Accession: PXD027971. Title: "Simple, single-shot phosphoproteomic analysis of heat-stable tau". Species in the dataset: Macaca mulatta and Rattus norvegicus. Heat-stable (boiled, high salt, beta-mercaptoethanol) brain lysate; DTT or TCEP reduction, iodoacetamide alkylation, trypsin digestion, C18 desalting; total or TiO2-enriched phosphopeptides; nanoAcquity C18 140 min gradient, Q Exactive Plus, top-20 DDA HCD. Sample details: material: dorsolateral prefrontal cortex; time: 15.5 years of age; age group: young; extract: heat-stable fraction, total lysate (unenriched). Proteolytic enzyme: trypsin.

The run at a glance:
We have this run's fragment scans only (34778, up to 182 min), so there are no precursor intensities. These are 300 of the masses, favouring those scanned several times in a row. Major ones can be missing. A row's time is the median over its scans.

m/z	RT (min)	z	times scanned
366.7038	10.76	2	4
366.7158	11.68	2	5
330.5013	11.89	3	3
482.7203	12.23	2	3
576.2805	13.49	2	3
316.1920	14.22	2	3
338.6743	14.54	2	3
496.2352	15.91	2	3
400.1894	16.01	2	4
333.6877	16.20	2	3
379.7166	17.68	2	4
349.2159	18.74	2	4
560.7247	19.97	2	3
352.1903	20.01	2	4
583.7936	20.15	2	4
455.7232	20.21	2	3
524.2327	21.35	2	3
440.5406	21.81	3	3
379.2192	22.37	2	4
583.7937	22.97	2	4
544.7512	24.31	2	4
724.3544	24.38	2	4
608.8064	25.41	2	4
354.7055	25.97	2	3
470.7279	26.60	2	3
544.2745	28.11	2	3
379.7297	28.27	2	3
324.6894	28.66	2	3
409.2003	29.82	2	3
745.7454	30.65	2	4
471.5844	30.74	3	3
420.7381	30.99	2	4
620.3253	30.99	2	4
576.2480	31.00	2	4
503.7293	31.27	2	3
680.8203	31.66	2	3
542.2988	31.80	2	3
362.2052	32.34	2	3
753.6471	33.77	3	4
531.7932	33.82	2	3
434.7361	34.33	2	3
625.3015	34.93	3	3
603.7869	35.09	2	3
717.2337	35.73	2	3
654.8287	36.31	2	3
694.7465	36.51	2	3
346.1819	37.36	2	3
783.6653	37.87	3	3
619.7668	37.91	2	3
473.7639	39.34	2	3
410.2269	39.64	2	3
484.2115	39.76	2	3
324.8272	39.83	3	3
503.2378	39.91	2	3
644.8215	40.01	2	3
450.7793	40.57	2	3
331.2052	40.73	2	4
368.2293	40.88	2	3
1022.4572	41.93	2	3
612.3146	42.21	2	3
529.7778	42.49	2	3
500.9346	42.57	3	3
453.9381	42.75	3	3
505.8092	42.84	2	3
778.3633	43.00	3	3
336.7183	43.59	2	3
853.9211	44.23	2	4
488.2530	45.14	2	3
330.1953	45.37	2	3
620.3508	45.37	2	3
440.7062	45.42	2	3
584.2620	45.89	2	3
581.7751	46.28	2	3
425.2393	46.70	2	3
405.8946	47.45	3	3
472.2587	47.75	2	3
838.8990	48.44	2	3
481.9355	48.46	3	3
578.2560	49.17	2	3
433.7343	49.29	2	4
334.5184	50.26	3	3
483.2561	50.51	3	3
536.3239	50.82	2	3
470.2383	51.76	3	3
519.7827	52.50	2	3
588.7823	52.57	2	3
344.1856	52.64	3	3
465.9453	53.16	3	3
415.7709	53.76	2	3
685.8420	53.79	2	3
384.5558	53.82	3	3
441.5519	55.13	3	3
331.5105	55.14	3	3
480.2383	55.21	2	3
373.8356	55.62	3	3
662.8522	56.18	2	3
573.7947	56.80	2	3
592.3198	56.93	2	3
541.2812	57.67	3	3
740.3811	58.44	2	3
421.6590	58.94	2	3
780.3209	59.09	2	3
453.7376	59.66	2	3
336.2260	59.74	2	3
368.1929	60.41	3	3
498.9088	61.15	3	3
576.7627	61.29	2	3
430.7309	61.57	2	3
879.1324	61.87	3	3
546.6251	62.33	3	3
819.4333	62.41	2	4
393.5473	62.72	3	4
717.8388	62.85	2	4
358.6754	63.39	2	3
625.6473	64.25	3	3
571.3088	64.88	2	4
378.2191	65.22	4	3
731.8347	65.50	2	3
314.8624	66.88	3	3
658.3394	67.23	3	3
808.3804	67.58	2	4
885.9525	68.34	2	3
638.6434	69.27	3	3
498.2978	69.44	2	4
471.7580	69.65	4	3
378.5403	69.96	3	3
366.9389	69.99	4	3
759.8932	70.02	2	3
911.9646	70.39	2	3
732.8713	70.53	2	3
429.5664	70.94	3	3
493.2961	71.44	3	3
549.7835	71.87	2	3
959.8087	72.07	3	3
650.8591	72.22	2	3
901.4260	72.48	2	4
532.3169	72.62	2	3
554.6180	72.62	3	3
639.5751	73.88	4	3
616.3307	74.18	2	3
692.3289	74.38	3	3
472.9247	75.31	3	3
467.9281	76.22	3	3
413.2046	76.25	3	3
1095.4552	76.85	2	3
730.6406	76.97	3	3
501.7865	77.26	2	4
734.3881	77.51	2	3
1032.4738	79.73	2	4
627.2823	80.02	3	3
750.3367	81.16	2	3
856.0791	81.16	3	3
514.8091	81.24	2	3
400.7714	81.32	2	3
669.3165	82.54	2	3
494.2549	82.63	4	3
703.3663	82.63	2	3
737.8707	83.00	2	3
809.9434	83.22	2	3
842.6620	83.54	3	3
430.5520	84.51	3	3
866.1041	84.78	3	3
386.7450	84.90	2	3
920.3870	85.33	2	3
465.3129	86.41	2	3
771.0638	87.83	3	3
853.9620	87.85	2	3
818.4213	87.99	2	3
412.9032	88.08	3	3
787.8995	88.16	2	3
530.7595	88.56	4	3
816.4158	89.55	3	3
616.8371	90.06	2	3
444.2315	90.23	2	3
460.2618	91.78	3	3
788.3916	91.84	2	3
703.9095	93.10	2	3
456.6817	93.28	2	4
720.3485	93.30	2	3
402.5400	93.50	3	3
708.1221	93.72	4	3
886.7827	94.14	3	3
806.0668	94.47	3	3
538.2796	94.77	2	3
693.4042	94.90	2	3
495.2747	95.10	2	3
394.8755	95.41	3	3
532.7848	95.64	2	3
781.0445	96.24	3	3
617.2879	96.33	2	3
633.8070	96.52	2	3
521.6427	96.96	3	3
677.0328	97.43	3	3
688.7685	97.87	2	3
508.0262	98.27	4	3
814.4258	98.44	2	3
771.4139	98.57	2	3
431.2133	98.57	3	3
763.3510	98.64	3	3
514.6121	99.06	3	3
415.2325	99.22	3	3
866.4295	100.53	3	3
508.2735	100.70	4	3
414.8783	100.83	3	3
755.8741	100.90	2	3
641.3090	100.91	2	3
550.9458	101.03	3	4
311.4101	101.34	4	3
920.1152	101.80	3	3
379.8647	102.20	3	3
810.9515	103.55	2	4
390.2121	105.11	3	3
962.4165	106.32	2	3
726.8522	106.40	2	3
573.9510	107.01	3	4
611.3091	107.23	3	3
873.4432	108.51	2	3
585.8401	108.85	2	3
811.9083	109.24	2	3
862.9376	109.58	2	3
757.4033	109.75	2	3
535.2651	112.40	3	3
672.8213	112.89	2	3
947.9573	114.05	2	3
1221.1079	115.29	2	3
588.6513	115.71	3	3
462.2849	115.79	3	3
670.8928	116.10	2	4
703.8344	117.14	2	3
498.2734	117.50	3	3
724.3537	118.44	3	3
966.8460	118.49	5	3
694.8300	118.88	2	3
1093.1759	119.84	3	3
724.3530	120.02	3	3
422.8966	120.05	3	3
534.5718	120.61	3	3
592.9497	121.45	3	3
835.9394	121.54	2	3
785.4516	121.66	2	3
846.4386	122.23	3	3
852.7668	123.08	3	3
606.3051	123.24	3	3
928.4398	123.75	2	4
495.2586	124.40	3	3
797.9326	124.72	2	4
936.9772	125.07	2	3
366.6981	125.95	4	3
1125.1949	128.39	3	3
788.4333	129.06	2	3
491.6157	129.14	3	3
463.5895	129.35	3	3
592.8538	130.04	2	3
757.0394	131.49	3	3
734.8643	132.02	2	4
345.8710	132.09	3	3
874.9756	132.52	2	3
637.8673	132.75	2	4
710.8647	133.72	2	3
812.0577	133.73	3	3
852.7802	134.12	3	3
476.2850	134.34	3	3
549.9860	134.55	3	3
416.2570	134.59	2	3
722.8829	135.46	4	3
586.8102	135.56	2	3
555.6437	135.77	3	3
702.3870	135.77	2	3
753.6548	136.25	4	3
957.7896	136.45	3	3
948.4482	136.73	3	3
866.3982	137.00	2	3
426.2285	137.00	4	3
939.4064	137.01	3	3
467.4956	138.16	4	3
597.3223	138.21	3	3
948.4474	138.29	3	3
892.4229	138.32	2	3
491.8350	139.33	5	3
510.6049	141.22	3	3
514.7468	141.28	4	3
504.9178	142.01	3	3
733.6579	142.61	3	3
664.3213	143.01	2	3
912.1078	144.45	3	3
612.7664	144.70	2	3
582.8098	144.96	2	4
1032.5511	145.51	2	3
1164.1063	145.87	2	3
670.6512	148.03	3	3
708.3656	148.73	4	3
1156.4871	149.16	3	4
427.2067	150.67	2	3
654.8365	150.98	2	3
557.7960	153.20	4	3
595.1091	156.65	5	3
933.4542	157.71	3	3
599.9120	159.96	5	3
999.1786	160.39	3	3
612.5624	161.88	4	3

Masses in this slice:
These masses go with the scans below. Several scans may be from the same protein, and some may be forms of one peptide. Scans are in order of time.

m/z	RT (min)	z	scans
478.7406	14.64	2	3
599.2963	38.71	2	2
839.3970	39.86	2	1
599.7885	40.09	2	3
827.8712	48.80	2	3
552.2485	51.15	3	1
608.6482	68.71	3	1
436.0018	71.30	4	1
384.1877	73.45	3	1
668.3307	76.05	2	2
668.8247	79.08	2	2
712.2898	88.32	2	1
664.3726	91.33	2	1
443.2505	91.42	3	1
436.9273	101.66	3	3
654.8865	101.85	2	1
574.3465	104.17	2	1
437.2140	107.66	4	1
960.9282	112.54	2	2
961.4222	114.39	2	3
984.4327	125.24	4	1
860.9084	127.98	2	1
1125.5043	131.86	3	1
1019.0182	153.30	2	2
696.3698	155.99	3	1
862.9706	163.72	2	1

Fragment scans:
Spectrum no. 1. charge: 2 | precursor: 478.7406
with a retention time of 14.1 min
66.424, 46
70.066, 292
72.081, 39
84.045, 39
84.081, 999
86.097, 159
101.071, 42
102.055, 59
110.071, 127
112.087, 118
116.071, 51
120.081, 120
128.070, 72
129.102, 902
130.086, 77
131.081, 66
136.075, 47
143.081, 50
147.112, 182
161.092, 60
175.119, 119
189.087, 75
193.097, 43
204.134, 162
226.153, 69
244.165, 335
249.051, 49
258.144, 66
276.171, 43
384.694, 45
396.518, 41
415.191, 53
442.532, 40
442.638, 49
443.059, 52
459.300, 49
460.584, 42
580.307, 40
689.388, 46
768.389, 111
Fragment matches: none
First choice: unknown

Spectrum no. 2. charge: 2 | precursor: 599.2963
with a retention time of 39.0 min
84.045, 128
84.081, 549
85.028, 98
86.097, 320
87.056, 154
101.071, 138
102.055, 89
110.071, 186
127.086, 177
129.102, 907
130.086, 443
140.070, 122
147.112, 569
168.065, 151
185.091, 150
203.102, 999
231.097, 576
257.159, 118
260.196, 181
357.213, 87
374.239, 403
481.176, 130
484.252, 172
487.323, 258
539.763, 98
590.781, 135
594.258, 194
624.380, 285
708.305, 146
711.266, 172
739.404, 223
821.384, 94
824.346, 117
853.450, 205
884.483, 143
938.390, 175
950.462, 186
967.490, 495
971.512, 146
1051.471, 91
Fragment matches:
mz,ion
84.045,imm(E-H2O)
84.081,imm(K-NH3)
86.097,imm(L/I)
87.056,imm(N)
102.055,imm(E)
110.071,imm(H)
129.102,y1-H2O
130.086,y1-NH3
147.112,y1
203.102,a2
231.097,b2
260.196,y2
357.213,y3-NH3
374.239,y3
481.176,internal NNDH
484.252,y8²⁺
487.323,y4
539.763,y9-H2O²⁺
590.781,p-NH3²⁺
624.380,y5
711.266,b6
739.404,y6
824.346,b7
853.450,y7
938.390,b8
950.462,y8-NH3
967.490,y8
1051.471,b9
First choice: TENNDHINLK (confidence 99%)
Protein: Small ubiquitin-related modifier 2 (Sumo2, P61959, Rattus norvegicus)

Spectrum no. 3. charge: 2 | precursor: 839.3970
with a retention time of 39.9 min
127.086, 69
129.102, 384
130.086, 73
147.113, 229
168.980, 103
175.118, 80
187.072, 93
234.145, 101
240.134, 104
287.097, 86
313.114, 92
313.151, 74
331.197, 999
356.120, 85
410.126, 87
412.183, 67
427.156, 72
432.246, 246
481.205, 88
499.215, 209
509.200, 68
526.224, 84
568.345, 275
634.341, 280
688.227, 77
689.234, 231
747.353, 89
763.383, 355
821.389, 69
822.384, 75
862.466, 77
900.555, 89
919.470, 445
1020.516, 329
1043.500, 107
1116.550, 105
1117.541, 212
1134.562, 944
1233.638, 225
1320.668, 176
Fragment matches:
mz,ion
129.102,y1-H2O
130.086,y1-NH3
147.113,y1
187.072,b2
234.145,y2
287.097,internal DGN
331.197,y3
427.156,b5-H2O
432.246,y4
526.224,b6-H2O
634.341,y6
763.383,y7
919.470,y9
1020.516,y10
1116.550,y11-H2O
1117.541,y11-NH3
1134.562,y11
1233.638,y12
1320.668,y13
First choice: ADGNSVNTGVETTTPSK (confidence 99%)
Protein: Ig-like domain-containing protein (F7GMK4)

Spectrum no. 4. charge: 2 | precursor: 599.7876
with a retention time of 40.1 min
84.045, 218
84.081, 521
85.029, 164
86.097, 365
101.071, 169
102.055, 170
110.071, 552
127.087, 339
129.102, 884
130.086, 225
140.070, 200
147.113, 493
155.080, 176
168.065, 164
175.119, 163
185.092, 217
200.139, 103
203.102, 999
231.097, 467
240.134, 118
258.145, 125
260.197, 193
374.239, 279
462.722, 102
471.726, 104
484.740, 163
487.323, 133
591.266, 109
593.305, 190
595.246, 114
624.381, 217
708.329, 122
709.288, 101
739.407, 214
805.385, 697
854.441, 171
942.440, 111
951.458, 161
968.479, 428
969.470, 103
Relative to scan 2, this peptide measures about 0.98 Da heavier. The peaks in common include that scan's b2, y1, y2, y3, y4, y5 and y6. Shifted by that mass, divided by the ion's charge: that scan's y7 to 854.441, y8 to 968.479, y8²⁺ to 484.740.
Fragment matches:
mz,ion
84.045,imm(E-H2O)
84.081,imm(K-NH3)
86.097,imm(L/I)
102.055,imm(E)
110.071,imm(H)
129.102,y1-H2O
130.086,y1-NH3
147.113,y1
203.102,a2
231.097,b2
260.197,y2
374.239,y3
484.740,y8²⁺
487.323,y4
624.381,y5
739.407,y6
854.441,y7
951.458,y8-NH3
968.479,y8
First choice: TENN[+0.9840]DHINLK (confidence 98%)
Protein: Small ubiquitin-related modifier 2 (Sumo2, P61959, Rattus norvegicus)

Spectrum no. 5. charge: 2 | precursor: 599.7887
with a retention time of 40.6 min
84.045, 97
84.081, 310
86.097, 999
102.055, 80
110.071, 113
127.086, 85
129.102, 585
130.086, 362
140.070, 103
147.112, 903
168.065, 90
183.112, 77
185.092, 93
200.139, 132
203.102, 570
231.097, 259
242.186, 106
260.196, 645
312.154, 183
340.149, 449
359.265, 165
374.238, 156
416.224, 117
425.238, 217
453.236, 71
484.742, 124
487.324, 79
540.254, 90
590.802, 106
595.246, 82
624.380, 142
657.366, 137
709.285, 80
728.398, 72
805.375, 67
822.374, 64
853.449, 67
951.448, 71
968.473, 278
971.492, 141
The same precursor as scan 4. A modification may sit on another residue here, which would move the fragments between the two sites. Recurring here: that scan's b2, y1, y2, y3, y4, y5, y8 and y8²⁺.
Fragment matches:
mz,ion
84.045,imm(E-H2O)
84.081,imm(K-NH3)
86.097,imm(L/I)
102.055,imm(E)
110.071,imm(H)
129.102,y1-H2O
130.086,y1-NH3
147.112,y1
203.102,a2
231.097,b2
242.186,y2-H2O
260.196,y2
374.238,y3
484.742,y8²⁺
487.324,y4
540.254,y9-H2O²⁺
624.380,y5
853.449,y7
951.448,y8-NH3
968.473,y8
First choice: TEN[+0.9840]NDHINLK (confidence 90%); or TENN[+0.9840]DHINLK (confidence 5%)
Too few site-determining ions to place the modification firmly.
Protein: Small ubiquitin-related modifier 2 (Sumo2, P61959, Rattus norvegicus)

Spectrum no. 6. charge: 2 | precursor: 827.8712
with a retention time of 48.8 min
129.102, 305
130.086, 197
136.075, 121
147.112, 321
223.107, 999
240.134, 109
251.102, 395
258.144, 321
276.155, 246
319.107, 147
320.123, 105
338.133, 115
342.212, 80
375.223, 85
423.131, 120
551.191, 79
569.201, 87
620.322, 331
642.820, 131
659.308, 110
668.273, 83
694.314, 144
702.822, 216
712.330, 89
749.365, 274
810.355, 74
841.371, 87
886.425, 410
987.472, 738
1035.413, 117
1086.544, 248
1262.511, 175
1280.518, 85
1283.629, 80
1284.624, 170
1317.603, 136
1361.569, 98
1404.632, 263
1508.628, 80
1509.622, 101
Fragment matches:
mz,ion
129.102,y1-H2O
130.086,y1-NH3
136.075,imm(Y)
147.112,y1
223.107,a2
251.102,b2
258.144,y2-H2O
276.155,y2
319.107,internal SCQ
320.123,b3-H2O
338.133,b3
375.223,y3
423.131,b4-H2O
551.191,b5-H2O
569.201,b5
620.322,y6
659.308,y12²⁺
668.273,b6
694.314,y13-NH3²⁺
702.822,y13²⁺
749.365,y7
886.425,y8
987.472,y9
1035.413,b9
1086.544,y10
1262.511,b12-H2O
1280.518,b12
1317.603,y12
1361.569,b13-H2O
1404.632,y13
1508.628,b14
1509.622,b14 iso1
First choice: SYSCQVTHEGSTVEK (confidence 99%)
Protein: Ig-like domain-containing protein (F7GMK4)

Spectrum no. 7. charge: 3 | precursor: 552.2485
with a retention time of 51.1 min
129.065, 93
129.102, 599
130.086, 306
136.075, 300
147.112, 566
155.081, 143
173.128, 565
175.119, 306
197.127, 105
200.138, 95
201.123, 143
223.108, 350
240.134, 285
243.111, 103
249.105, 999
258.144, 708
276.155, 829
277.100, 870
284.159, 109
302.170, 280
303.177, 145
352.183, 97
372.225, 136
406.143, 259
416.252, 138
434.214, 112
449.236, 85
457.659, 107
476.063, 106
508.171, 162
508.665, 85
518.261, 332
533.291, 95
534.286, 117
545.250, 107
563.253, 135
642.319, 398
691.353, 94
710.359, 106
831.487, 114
Fragment matches: none
First choice: no peptide assigned

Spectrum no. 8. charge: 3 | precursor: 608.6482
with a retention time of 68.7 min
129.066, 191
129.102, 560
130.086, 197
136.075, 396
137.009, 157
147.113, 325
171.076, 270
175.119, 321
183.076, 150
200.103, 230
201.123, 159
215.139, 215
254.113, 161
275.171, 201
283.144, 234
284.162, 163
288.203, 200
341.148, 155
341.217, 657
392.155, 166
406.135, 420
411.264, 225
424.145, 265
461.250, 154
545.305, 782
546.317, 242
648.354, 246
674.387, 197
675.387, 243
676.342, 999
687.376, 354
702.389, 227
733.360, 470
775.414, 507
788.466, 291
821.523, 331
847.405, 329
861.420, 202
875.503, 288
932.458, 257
Fragment matches:
mz,ion
129.102,y1-H2O
130.086,y1-NH3
147.113,y1
183.076,b2-NH3
200.103,b2
341.217,y3
411.264,y8²⁺
733.360,b14-H2O²⁺
821.523,y8
First choice: AQTNQMAEEPAALKPPK (confidence 90%)
Protein: Putative monooxygenase p33MONOX (KIAA1191, A0A1D5QAK4)

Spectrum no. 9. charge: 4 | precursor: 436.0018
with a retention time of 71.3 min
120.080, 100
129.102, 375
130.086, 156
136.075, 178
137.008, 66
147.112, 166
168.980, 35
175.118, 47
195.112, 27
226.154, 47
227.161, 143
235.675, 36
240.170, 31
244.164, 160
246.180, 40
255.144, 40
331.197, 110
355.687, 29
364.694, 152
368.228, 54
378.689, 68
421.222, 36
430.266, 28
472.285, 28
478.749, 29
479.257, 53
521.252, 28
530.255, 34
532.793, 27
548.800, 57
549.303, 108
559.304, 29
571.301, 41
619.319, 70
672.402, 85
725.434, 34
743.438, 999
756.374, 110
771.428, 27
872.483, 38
Fragment matches: none
First choice: unknown

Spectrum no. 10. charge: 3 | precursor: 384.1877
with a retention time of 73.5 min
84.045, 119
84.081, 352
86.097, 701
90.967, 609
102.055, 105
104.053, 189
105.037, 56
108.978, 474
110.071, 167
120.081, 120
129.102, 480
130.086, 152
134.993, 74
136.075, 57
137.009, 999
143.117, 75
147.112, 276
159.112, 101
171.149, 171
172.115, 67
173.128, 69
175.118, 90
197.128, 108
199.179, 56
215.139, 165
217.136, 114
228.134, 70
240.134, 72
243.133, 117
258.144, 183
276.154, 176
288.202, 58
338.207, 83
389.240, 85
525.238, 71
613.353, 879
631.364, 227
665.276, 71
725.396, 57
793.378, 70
Fragment matches:
mz,ion
84.045,imm(E-H2O)
84.081,imm(K-NH3)
86.097,imm(L/I)
102.055,a1
104.053,imm(M)
129.102,y1-H2O
130.086,y1-NH3
147.112,y1
215.139,a2
243.133,b2
338.207,b3-H2O
First choice: EIIEQMEMK (confidence 30%); or ELSNC[+57.0215]ASLEK (confidence 15%); or EIIEQMMEK (confidence 5%)
Protein: Exocyst complex component 5 (Exoc5, P97878, Rattus norvegicus), if the peptide is right

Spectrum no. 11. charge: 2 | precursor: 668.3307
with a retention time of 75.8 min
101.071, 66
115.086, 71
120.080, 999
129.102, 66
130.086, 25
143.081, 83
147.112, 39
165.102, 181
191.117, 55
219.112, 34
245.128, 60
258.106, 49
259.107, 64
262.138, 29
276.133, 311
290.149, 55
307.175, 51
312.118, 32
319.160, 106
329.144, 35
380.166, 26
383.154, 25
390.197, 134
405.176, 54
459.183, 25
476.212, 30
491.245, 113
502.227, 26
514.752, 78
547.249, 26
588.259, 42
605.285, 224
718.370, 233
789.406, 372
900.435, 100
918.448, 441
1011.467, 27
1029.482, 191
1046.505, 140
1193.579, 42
Fragment matches:
mz,ion
101.071,imm(Q)
115.086,a2
120.080,imm(F)
129.102,y1-H2O
130.086,y1-NH3
143.081,b2
147.112,y1
191.117,internal AF-CO
219.112,internal AF
258.106,internal QE
262.138,y2
276.133,internal FQ
290.149,b3
319.160,y3
329.144,internal QEA
390.197,y4
405.176,internal FQE
476.212,internal AFQE
491.245,y5
514.752,y10-H2O²⁺
547.249,b5
588.259,y6-NH3
605.285,y6
718.370,y7
789.406,y8
900.435,y9-H2O
918.448,y9
1029.482,y10-NH3
1046.505,y10
1193.579,y11
First choice: AAFQEALNTAGDK (confidence 99%)
Protein: a variant or close relative of Thioredoxin (TXN, P29451)

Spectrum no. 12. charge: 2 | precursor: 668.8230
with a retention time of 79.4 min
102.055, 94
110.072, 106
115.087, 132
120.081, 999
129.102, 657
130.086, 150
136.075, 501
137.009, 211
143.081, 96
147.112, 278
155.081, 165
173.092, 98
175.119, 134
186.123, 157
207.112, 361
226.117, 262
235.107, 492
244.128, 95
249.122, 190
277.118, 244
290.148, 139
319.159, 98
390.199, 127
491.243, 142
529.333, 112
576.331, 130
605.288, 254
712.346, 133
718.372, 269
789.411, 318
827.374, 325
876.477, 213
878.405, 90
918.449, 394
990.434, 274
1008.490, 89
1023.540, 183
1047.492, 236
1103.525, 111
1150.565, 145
Against scan 11, the neutral mass is about 0.98 Da heavier. Recurring here: that scan's y1, y3, y4, y5, y6, y7, y8 and y9. Moved by the same mass: scan 11's y10 to 1047.492.
Fragment matches:
mz,ion
102.055,imm(E)
115.087,a2
120.081,imm(F)
129.102,y1-H2O
130.086,y1-NH3
143.081,b2
147.112,y1
155.081,internal TA-H2O
173.092,internal TA
244.128,y2-H2O
249.122,internal FQ[+0.9840]-CO
277.118,internal FQ[+0.9840]
290.148,b3
319.159,y3
390.199,y4
491.243,y5
605.288,y6
718.372,y7
789.411,y8
918.449,y9
1047.492,y10
First choice: AAFQ[+0.9840]EALNTAGDK (confidence 99%)
Protein: a variant or close relative of Thioredoxin (TXN, P29451)

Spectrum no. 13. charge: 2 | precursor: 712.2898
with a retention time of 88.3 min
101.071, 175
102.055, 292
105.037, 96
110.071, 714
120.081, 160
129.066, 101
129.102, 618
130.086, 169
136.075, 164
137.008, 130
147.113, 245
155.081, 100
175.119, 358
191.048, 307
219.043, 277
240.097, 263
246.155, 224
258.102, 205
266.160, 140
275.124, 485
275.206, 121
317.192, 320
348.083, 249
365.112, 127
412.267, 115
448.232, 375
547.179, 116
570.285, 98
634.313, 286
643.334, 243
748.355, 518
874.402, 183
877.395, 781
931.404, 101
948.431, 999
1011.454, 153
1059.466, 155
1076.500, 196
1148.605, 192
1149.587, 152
Fragment matches:
mz,ion
101.071,imm(Q)
102.055,imm(E)
175.119,y1
191.048,a2
219.043,b2
246.155,y2
317.192,y3
348.083,b3
448.232,y4
547.179,b5
634.313,y5
748.355,y6
877.395,y7
931.404,y8-NH3
948.431,y8
1059.466,y9-NH3
1076.500,y9
First choice: DCEQAENWMAAR (confidence 99%)
Protein: Spectrin alpha chain, non-erythrocytic 1 (SPTAN1, H9EN73)

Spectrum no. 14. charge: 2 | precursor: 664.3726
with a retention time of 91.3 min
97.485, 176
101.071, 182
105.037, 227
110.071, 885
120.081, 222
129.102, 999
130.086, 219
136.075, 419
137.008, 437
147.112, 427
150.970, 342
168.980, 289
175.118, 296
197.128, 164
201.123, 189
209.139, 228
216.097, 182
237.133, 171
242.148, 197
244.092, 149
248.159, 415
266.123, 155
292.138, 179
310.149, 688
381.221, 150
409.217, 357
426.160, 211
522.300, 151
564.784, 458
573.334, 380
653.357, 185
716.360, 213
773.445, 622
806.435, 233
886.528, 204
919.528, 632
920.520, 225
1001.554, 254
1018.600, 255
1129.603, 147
Fragment matches:
mz,ion
110.071,imm(H)
129.102,y1-H2O
130.086,y1-NH3
147.112,y1
248.159,y2
292.138,b3-H2O
310.149,b3
381.221,a4
409.217,b4
522.300,b5
806.435,y7
919.528,y8
1018.600,y9
First choice: ATHVIMNSLITK (confidence 90%)
Protein: Putative monooxygenase p33MONOX (KIAA1191, A0A1D5QAK4)

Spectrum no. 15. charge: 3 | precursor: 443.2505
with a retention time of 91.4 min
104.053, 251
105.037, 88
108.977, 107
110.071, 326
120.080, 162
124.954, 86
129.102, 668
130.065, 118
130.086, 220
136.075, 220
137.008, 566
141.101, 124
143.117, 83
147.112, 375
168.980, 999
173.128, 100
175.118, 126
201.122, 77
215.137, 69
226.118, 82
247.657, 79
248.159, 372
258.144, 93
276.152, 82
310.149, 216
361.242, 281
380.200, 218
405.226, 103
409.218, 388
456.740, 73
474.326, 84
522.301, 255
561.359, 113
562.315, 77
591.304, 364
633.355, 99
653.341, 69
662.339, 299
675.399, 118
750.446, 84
Same neutral mass as scan 14, in a different charge state and at about the same time. Shared peaks include that scan's b3, b4, b5, y1 and y2.
Fragment matches:
mz,ion
104.053,imm(M)
110.071,imm(H)
129.102,y1-H2O
130.086,y1-NH3
147.112,y1
248.159,y2
310.149,b3
361.242,y3
409.218,b4
474.326,y4
522.301,b5
561.359,y5
653.341,b6
675.399,y6
First choice: ATHVIMNSLITK (confidence 99%)
Protein: Putative monooxygenase p33MONOX (KIAA1191, A0A1D5QAK4)

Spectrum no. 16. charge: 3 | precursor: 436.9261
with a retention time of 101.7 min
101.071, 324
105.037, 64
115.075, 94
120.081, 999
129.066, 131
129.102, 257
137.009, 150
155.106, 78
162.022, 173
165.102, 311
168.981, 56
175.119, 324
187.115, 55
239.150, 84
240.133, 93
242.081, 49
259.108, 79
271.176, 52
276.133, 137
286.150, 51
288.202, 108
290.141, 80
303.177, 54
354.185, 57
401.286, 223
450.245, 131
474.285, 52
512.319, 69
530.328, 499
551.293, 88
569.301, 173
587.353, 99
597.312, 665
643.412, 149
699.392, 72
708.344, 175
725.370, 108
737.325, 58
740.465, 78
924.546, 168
Fragment matches:
mz,ion
101.071,a2
129.066,b2
175.119,y1
271.176,y2-NH3
288.202,y2
401.286,y3
512.319,y4-H2O
530.328,y4
551.293,b6-H2O
569.301,b6
643.412,y5
740.465,y6
924.546,y8
First choice: GAQKPSPLELIR (confidence 99%)
Protein: Putative monooxygenase p33MONOX (KIAA1191, A0A1D5QAK4)

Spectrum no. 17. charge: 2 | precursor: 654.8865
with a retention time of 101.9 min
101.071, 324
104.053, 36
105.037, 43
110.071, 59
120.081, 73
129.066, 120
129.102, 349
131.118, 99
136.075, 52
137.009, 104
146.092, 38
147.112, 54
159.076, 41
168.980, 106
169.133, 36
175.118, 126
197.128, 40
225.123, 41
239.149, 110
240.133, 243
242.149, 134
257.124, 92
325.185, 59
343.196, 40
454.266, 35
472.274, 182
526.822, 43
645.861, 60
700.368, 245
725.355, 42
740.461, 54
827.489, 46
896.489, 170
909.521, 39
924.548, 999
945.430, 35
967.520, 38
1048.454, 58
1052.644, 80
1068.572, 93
The same neutral mass as scan 16, in a different charge state and at about the same time. Shared peaks include scan 16's b2, y1, y6 and y8.
Fragment matches:
mz,ion
101.071,a2
129.066,b2
175.118,y1
257.124,b3
454.266,y8-NH3²⁺
526.822,y9²⁺
740.461,y6
827.489,y7
924.548,y8
1052.644,y9
First choice: GAQKPSPLELIR (confidence 99%)
Protein: Putative monooxygenase p33MONOX (KIAA1191, A0A1D5QAK4)
Probable co-eluting peptide: LQTAPVPMPDLK (2+), giving y1 147.112, b2 242.149, b3 343.196, y4 472.274, y6 700.368, y8 896.489, y9 967.520, y10 1068.572

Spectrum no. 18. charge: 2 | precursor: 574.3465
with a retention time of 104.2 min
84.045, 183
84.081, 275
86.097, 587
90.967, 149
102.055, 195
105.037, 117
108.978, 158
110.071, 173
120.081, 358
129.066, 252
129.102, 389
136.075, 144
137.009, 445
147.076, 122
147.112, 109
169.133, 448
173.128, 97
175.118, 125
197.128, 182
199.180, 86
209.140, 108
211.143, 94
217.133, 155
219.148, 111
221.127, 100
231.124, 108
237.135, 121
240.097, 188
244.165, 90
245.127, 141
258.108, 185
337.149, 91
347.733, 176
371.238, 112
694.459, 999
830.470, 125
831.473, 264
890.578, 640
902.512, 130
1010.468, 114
Fragment matches:
mz,ion
84.045,imm(E-H2O)
86.097,imm(L/I)
102.055,a1
175.118,y1
240.097,b2-H2O
258.108,b2
337.149,b3-H2O
347.733,y6²⁺
371.238,y3
694.459,y6
890.578,y8
First choice: EQPVPLLPVR (confidence 90%)
Protein: Hematopoietic lineage cell-specific protein (HCLS1, F7FS66)

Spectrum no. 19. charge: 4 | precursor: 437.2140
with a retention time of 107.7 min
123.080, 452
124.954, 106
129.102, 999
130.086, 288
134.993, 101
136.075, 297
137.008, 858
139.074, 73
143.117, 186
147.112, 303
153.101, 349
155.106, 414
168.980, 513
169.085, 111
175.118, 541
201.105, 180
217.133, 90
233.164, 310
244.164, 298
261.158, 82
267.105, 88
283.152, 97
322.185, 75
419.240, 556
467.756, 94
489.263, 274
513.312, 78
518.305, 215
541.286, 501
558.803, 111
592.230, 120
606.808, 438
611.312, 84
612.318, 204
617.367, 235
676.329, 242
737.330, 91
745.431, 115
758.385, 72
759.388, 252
Fragment matches:
mz,ion
175.118,y1
322.185,y2
419.240,y3
518.305,y4
558.803,y9²⁺
617.367,y5
745.431,y6
First choice: SGSC[+57.0215]THPHHQVVPFR (confidence 99%)
Protein: Amyloid beta precursor like protein 1 (APLP1, I2CTB2)

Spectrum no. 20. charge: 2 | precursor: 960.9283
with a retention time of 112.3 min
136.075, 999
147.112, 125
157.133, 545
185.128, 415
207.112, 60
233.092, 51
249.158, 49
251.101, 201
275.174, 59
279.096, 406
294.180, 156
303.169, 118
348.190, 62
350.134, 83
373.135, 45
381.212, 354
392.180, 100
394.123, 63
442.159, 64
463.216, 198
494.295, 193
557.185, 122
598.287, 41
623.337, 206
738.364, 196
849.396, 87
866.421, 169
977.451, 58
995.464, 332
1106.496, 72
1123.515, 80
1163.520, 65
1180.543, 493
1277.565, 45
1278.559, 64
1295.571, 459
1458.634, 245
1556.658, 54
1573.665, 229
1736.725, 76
Fragment matches:
mz,ion
136.075,imm(Y)
147.112,y1
157.133,a2
185.128,b2
251.101,internal YD-CO
279.096,internal YD
294.180,y2
348.190,b3
373.135,internal EQD
381.212,y3
392.180,internal LYD
394.123,internal DYD
442.159,internal YDY
463.216,b4
494.295,y4
557.185,internal YDYD
623.337,y5
738.364,y6
849.396,y7-NH3
866.421,y7
977.451,y8-H2O
995.464,y8
1106.496,y9-NH3
1123.515,y9
1163.520,y10-NH3
1180.543,y10
1277.565,y11-H2O
1278.559,y11-H2O iso1
1295.571,y11
1458.634,y12
1573.665,y13
1736.725,y14
First choice: ALYDYDGQEQDELSFK (confidence 99%)
Protein: Protein kinase C and casein kinase substrate in neurons protein 1 (PACSIN1, G7MRS0)

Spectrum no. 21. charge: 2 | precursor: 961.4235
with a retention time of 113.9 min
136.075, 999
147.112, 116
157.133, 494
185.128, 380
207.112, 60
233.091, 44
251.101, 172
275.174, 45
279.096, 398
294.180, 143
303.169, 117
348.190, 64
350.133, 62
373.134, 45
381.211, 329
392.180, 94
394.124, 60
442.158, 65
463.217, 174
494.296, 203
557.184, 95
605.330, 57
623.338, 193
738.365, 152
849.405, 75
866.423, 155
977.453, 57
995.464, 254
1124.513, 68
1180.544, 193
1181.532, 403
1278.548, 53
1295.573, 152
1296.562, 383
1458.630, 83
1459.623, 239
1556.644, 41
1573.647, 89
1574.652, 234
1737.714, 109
Against scan 20, this peptide measures about 0.99 Da heavier. Shared peaks include that scan's y1, y2, y3, y4, y5, y6, y7 and y8. Moved by the same mass: that scan's y9 to 1124.513, y10 to 1181.532, y11 to 1296.562, y12 to 1459.623, y13 to 1574.652.
Fragment matches:
mz,ion
136.075,imm(Y)
147.112,y1
157.133,a2
185.128,b2
251.101,internal YD-CO
279.096,internal YD
294.180,y2
348.190,b3
373.134,internal EQD
381.211,y3
392.180,internal LYD
394.124,internal DYD
442.158,internal YDY
463.217,b4
494.296,y4
557.184,internal YDYD
605.330,y5-H2O
623.338,y5
738.365,y6
866.423,y7
977.453,y8-H2O
995.464,y8
1124.513,y9
1181.532,y10
1278.548,y11-H2O
1296.562,y11
1459.623,y12
1556.644,y13-H2O
1574.652,y13
1737.714,y14
First choice: ALYDYDGQ[+0.9840]EQDELSFK (confidence 98%)
Protein: Protein kinase C and casein kinase substrate in neurons protein 1 (PACSIN1, G7MRS0)

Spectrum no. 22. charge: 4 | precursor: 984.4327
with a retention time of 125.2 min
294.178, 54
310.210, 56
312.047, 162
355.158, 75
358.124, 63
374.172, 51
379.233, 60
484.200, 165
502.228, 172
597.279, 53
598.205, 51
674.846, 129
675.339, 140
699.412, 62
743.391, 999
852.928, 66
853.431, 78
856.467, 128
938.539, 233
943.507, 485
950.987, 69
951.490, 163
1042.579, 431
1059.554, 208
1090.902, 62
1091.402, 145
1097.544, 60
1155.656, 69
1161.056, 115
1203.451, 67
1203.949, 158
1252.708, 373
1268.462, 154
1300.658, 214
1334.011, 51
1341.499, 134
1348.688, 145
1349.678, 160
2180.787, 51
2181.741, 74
Fragment matches: none
First choice: no reliable match

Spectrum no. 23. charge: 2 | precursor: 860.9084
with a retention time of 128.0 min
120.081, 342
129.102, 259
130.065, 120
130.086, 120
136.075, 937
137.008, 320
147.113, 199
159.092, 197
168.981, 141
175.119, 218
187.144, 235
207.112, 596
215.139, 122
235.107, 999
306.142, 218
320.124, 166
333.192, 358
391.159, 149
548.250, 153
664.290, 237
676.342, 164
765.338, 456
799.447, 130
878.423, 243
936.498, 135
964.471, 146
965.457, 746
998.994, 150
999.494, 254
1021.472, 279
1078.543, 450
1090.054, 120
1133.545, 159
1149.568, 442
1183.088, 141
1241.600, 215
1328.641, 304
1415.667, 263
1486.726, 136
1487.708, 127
Fragment matches:
mz,ion
129.102,y1-H2O
130.086,y1-NH3
136.075,imm(Y)
147.113,y1
159.092,imm(W)
187.144,internal LT-CO
207.112,a2
215.139,internal LT
235.107,b2
306.142,b3
333.192,y2
664.290,y5
765.338,y6
878.423,y7
965.457,y8
1078.543,y9
1241.600,y10
1328.641,y11
1415.667,y12
1486.726,y13
First choice: YAASSYLSLTSDQ[+0.9840]WK (confidence 95%)
Protein: Ig-like domain-containing protein (F7GMK4)

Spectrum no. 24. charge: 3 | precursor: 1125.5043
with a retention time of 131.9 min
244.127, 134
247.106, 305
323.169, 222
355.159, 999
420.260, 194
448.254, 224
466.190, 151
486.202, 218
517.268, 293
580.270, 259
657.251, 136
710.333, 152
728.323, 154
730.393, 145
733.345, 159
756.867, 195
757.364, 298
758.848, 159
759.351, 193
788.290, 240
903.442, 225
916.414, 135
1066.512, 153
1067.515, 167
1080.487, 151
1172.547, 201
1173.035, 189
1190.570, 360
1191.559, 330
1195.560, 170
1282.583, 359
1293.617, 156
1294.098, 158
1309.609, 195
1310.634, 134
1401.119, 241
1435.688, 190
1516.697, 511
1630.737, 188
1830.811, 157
Fragment matches: none
First choice: no confident match

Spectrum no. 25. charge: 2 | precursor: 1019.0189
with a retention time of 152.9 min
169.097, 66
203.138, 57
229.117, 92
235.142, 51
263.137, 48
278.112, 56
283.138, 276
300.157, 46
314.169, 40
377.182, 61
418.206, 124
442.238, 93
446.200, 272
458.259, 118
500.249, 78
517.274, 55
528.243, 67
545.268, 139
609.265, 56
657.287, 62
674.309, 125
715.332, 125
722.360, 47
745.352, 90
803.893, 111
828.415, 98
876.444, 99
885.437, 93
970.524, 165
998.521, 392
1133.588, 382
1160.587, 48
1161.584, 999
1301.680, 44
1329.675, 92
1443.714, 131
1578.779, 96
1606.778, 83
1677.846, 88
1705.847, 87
Fragment matches:
mz,ion
169.097,internal PA
203.138,y2
229.117,internal LD
235.142,internal YV-CO
263.137,internal YV
278.112,internal NY
283.138,internal PAN
314.169,y3-H2O
377.182,internal NYV
442.238,b4
446.200,internal YPAN
545.268,internal PANYV
674.309,internal PANYVE
715.332,b7
722.360,b14²⁺
803.893,b15²⁺
828.415,b8
876.444,y8
885.437,b9
970.524,a10
998.521,b10
1133.588,a11
1161.584,b11
1301.680,a13
1329.675,b13
1443.714,b14
1578.779,a15
1606.778,b15
1677.846,a16
1705.847,b16
First choice: GRLDSGQ[+0.9840]LGLYPANYVEAI (confidence 95%)
Protein: Protein kinase C and casein kinase substrate in neurons protein 1 (PACSIN1, G7MRS0)

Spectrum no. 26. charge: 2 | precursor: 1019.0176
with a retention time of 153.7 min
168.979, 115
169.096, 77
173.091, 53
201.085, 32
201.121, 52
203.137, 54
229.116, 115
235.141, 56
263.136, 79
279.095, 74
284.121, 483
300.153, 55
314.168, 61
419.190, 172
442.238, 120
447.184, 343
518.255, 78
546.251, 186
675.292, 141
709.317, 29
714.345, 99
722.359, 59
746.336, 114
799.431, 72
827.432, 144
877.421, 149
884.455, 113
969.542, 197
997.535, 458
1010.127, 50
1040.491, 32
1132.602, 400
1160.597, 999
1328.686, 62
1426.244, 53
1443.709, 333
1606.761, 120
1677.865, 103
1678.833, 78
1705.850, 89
Same precursor as scan 25. A modification may sit on another residue here, which would move the fragments between the two sites. Shared peaks include that scan's b4, b14, b14²⁺, b15, b16 and y2.
Fragment matches:
mz,ion
169.096,internal PA
173.091,internal EA-CO
201.085,internal EA
201.121,internal LD-CO
203.137,y2
229.116,internal LD
235.141,internal YV-CO
263.136,internal YV
279.095,internal N[+0.9840]Y
284.121,internal PAN[+0.9840]
300.153,internal VEA
314.168,y3-H2O
442.238,b4
447.184,internal YPAN[+0.9840]
546.251,internal PAN[+0.9840]YV
675.292,internal PAN[+0.9840]YVE
714.345,b7
722.359,b14²⁺
799.431,a8
827.432,b8
877.421,y8
884.455,b9
969.542,a10
997.535,b10
1040.491,y9
1132.602,a11
1160.597,b11
1328.686,b13
1443.709,b14
1606.761,b15
1705.850,b16
First choice: GRLDSGQLGLYPAN[+0.9840]YVEAI (confidence 99%)
Protein: Protein kinase C and casein kinase substrate in neurons protein 1 (PACSIN1, G7MRS0)

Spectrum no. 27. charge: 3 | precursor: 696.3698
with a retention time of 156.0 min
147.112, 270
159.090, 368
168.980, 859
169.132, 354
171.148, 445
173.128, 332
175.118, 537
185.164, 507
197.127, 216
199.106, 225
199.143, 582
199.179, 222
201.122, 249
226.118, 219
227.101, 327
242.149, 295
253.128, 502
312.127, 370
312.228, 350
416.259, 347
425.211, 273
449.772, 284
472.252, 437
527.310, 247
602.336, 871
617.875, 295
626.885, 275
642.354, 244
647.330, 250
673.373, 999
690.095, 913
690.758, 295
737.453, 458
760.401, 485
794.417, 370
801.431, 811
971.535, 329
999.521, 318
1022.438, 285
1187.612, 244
Fragment matches:
mz,ion
159.090,imm(W)
171.148,a2
175.118,y1
199.143,b2
312.228,b3
416.259,y3
602.336,y4
673.373,y5
801.431,y6
971.535,y8
1187.612,y10
First choice: VVLLSQEMDTGLQAWQLR (confidence 99%)
Protein: Large ribosomal subunit protein mL52 (EGK_18004, G7MX24)

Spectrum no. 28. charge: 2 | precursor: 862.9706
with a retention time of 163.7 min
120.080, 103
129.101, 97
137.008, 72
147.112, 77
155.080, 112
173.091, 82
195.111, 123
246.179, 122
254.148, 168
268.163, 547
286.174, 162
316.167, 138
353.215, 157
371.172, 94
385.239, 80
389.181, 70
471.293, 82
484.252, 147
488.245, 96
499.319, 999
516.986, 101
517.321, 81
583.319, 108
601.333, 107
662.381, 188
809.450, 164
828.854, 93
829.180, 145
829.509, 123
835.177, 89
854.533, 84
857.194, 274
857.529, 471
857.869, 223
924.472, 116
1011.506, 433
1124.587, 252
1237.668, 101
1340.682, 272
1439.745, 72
Fragment matches:
mz,ion
120.080,imm(F)
129.101,y1-H2O
147.112,y1
155.080,b2-H2O
173.091,b2
246.179,y2
254.148,internal PGV
268.163,b3-H2O
286.174,b3
316.167,internal LVC
353.215,internal PGVV
385.239,b4
488.245,b5
499.319,y5
583.319,b6-H2O
601.333,b6
662.381,y6
809.450,y7
924.472,y8
1011.506,y9
1124.587,y10
1237.668,y11
1340.682,y12
1439.745,y13
First choice: ATLVCLISDFYPGVVK (confidence 99%)
Protein: Ig-like domain-containing protein (F7GMK4)

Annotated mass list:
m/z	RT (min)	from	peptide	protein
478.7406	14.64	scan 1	no label	-
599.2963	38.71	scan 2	TENNDHINLK	Sumo2
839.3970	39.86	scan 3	ADGNSVNTGVETTTPSK	Ig-like domain-containing protein (F7GMK4)
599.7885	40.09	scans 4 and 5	TENN[+0.9840]DHINLK	Sumo2
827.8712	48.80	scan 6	SYSCQVTHEGSTVEK	Ig-like domain-containing protein (F7GMK4)
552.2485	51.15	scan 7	no label	-
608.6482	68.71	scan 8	AQTNQMAEEPAALKPPK	Putative monooxygenase p33MONOX (A0A1D5QAK4)
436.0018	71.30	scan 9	no label	-
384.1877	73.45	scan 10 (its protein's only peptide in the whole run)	EIIEQMEMK (only a guess)	Exoc5, if the peptide is right (rests on one peptide)
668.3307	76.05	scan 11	AAFQEALNTAGDK	a variant or close relative of TXN
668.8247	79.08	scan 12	AAFQ[+0.9840]EALNTAGDK	a variant or close relative of TXN
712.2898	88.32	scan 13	DCEQAENWMAAR	SPTAN1
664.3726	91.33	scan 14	ATHVIMNSLITK	Putative monooxygenase p33MONOX (A0A1D5QAK4)
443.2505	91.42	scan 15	ATHVIMNSLITK	Putative monooxygenase p33MONOX (A0A1D5QAK4)
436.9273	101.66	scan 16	GAQKPSPLELIR	Putative monooxygenase p33MONOX (A0A1D5QAK4)
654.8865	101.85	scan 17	GAQKPSPLELIR	Putative monooxygenase p33MONOX (A0A1D5QAK4)
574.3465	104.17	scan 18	EQPVPLLPVR	HCLS1
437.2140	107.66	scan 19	SGSC[+57.0215]THPHHQVVPFR	APLP1
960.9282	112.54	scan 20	ALYDYDGQEQDELSFK	PACSIN1
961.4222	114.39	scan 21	ALYDYDGQ[+0.9840]EQDELSFK	PACSIN1
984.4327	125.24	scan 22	no label	-
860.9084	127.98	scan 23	YAASSYLSLTSDQ[+0.9840]WK	Ig-like domain-containing protein (F7GMK4)
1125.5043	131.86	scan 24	no label	-
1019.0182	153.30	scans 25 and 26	GRLDSGQLGLYPAN[+0.9840]YVEAI	PACSIN1
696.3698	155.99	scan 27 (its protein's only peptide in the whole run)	VVLLSQEMDTGLQAWQLR	Large ribosomal subunit protein mL52 (G7MX24) (rests on one peptide)
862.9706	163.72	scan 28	ATLVCLISDFYPGVVK	Ig-like domain-containing protein (F7GMK4)

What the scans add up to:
- Scans 3, 6, 23 and 28: 4 peptides of Ig-like domain-containing protein (F7GMK4). These scans cover residues 162-177, 182-198, 204-218 and 222-236 of its 348 residues.
- Scans 8, 14, 15, 16 and 17: 3 peptides of Putative monooxygenase p33MONOX (KIAA1191, A0A1D5QAK4). These scans cover residues 101-112 and 246-274 of its 305 residues.
- Scans 20, 21, 25 and 26: 2 peptides of Protein kinase C and casein kinase substrate in neurons protein 1 (PACSIN1, G7MRS0). These scans cover residues 392-407 and 426-444 of its 444 residues.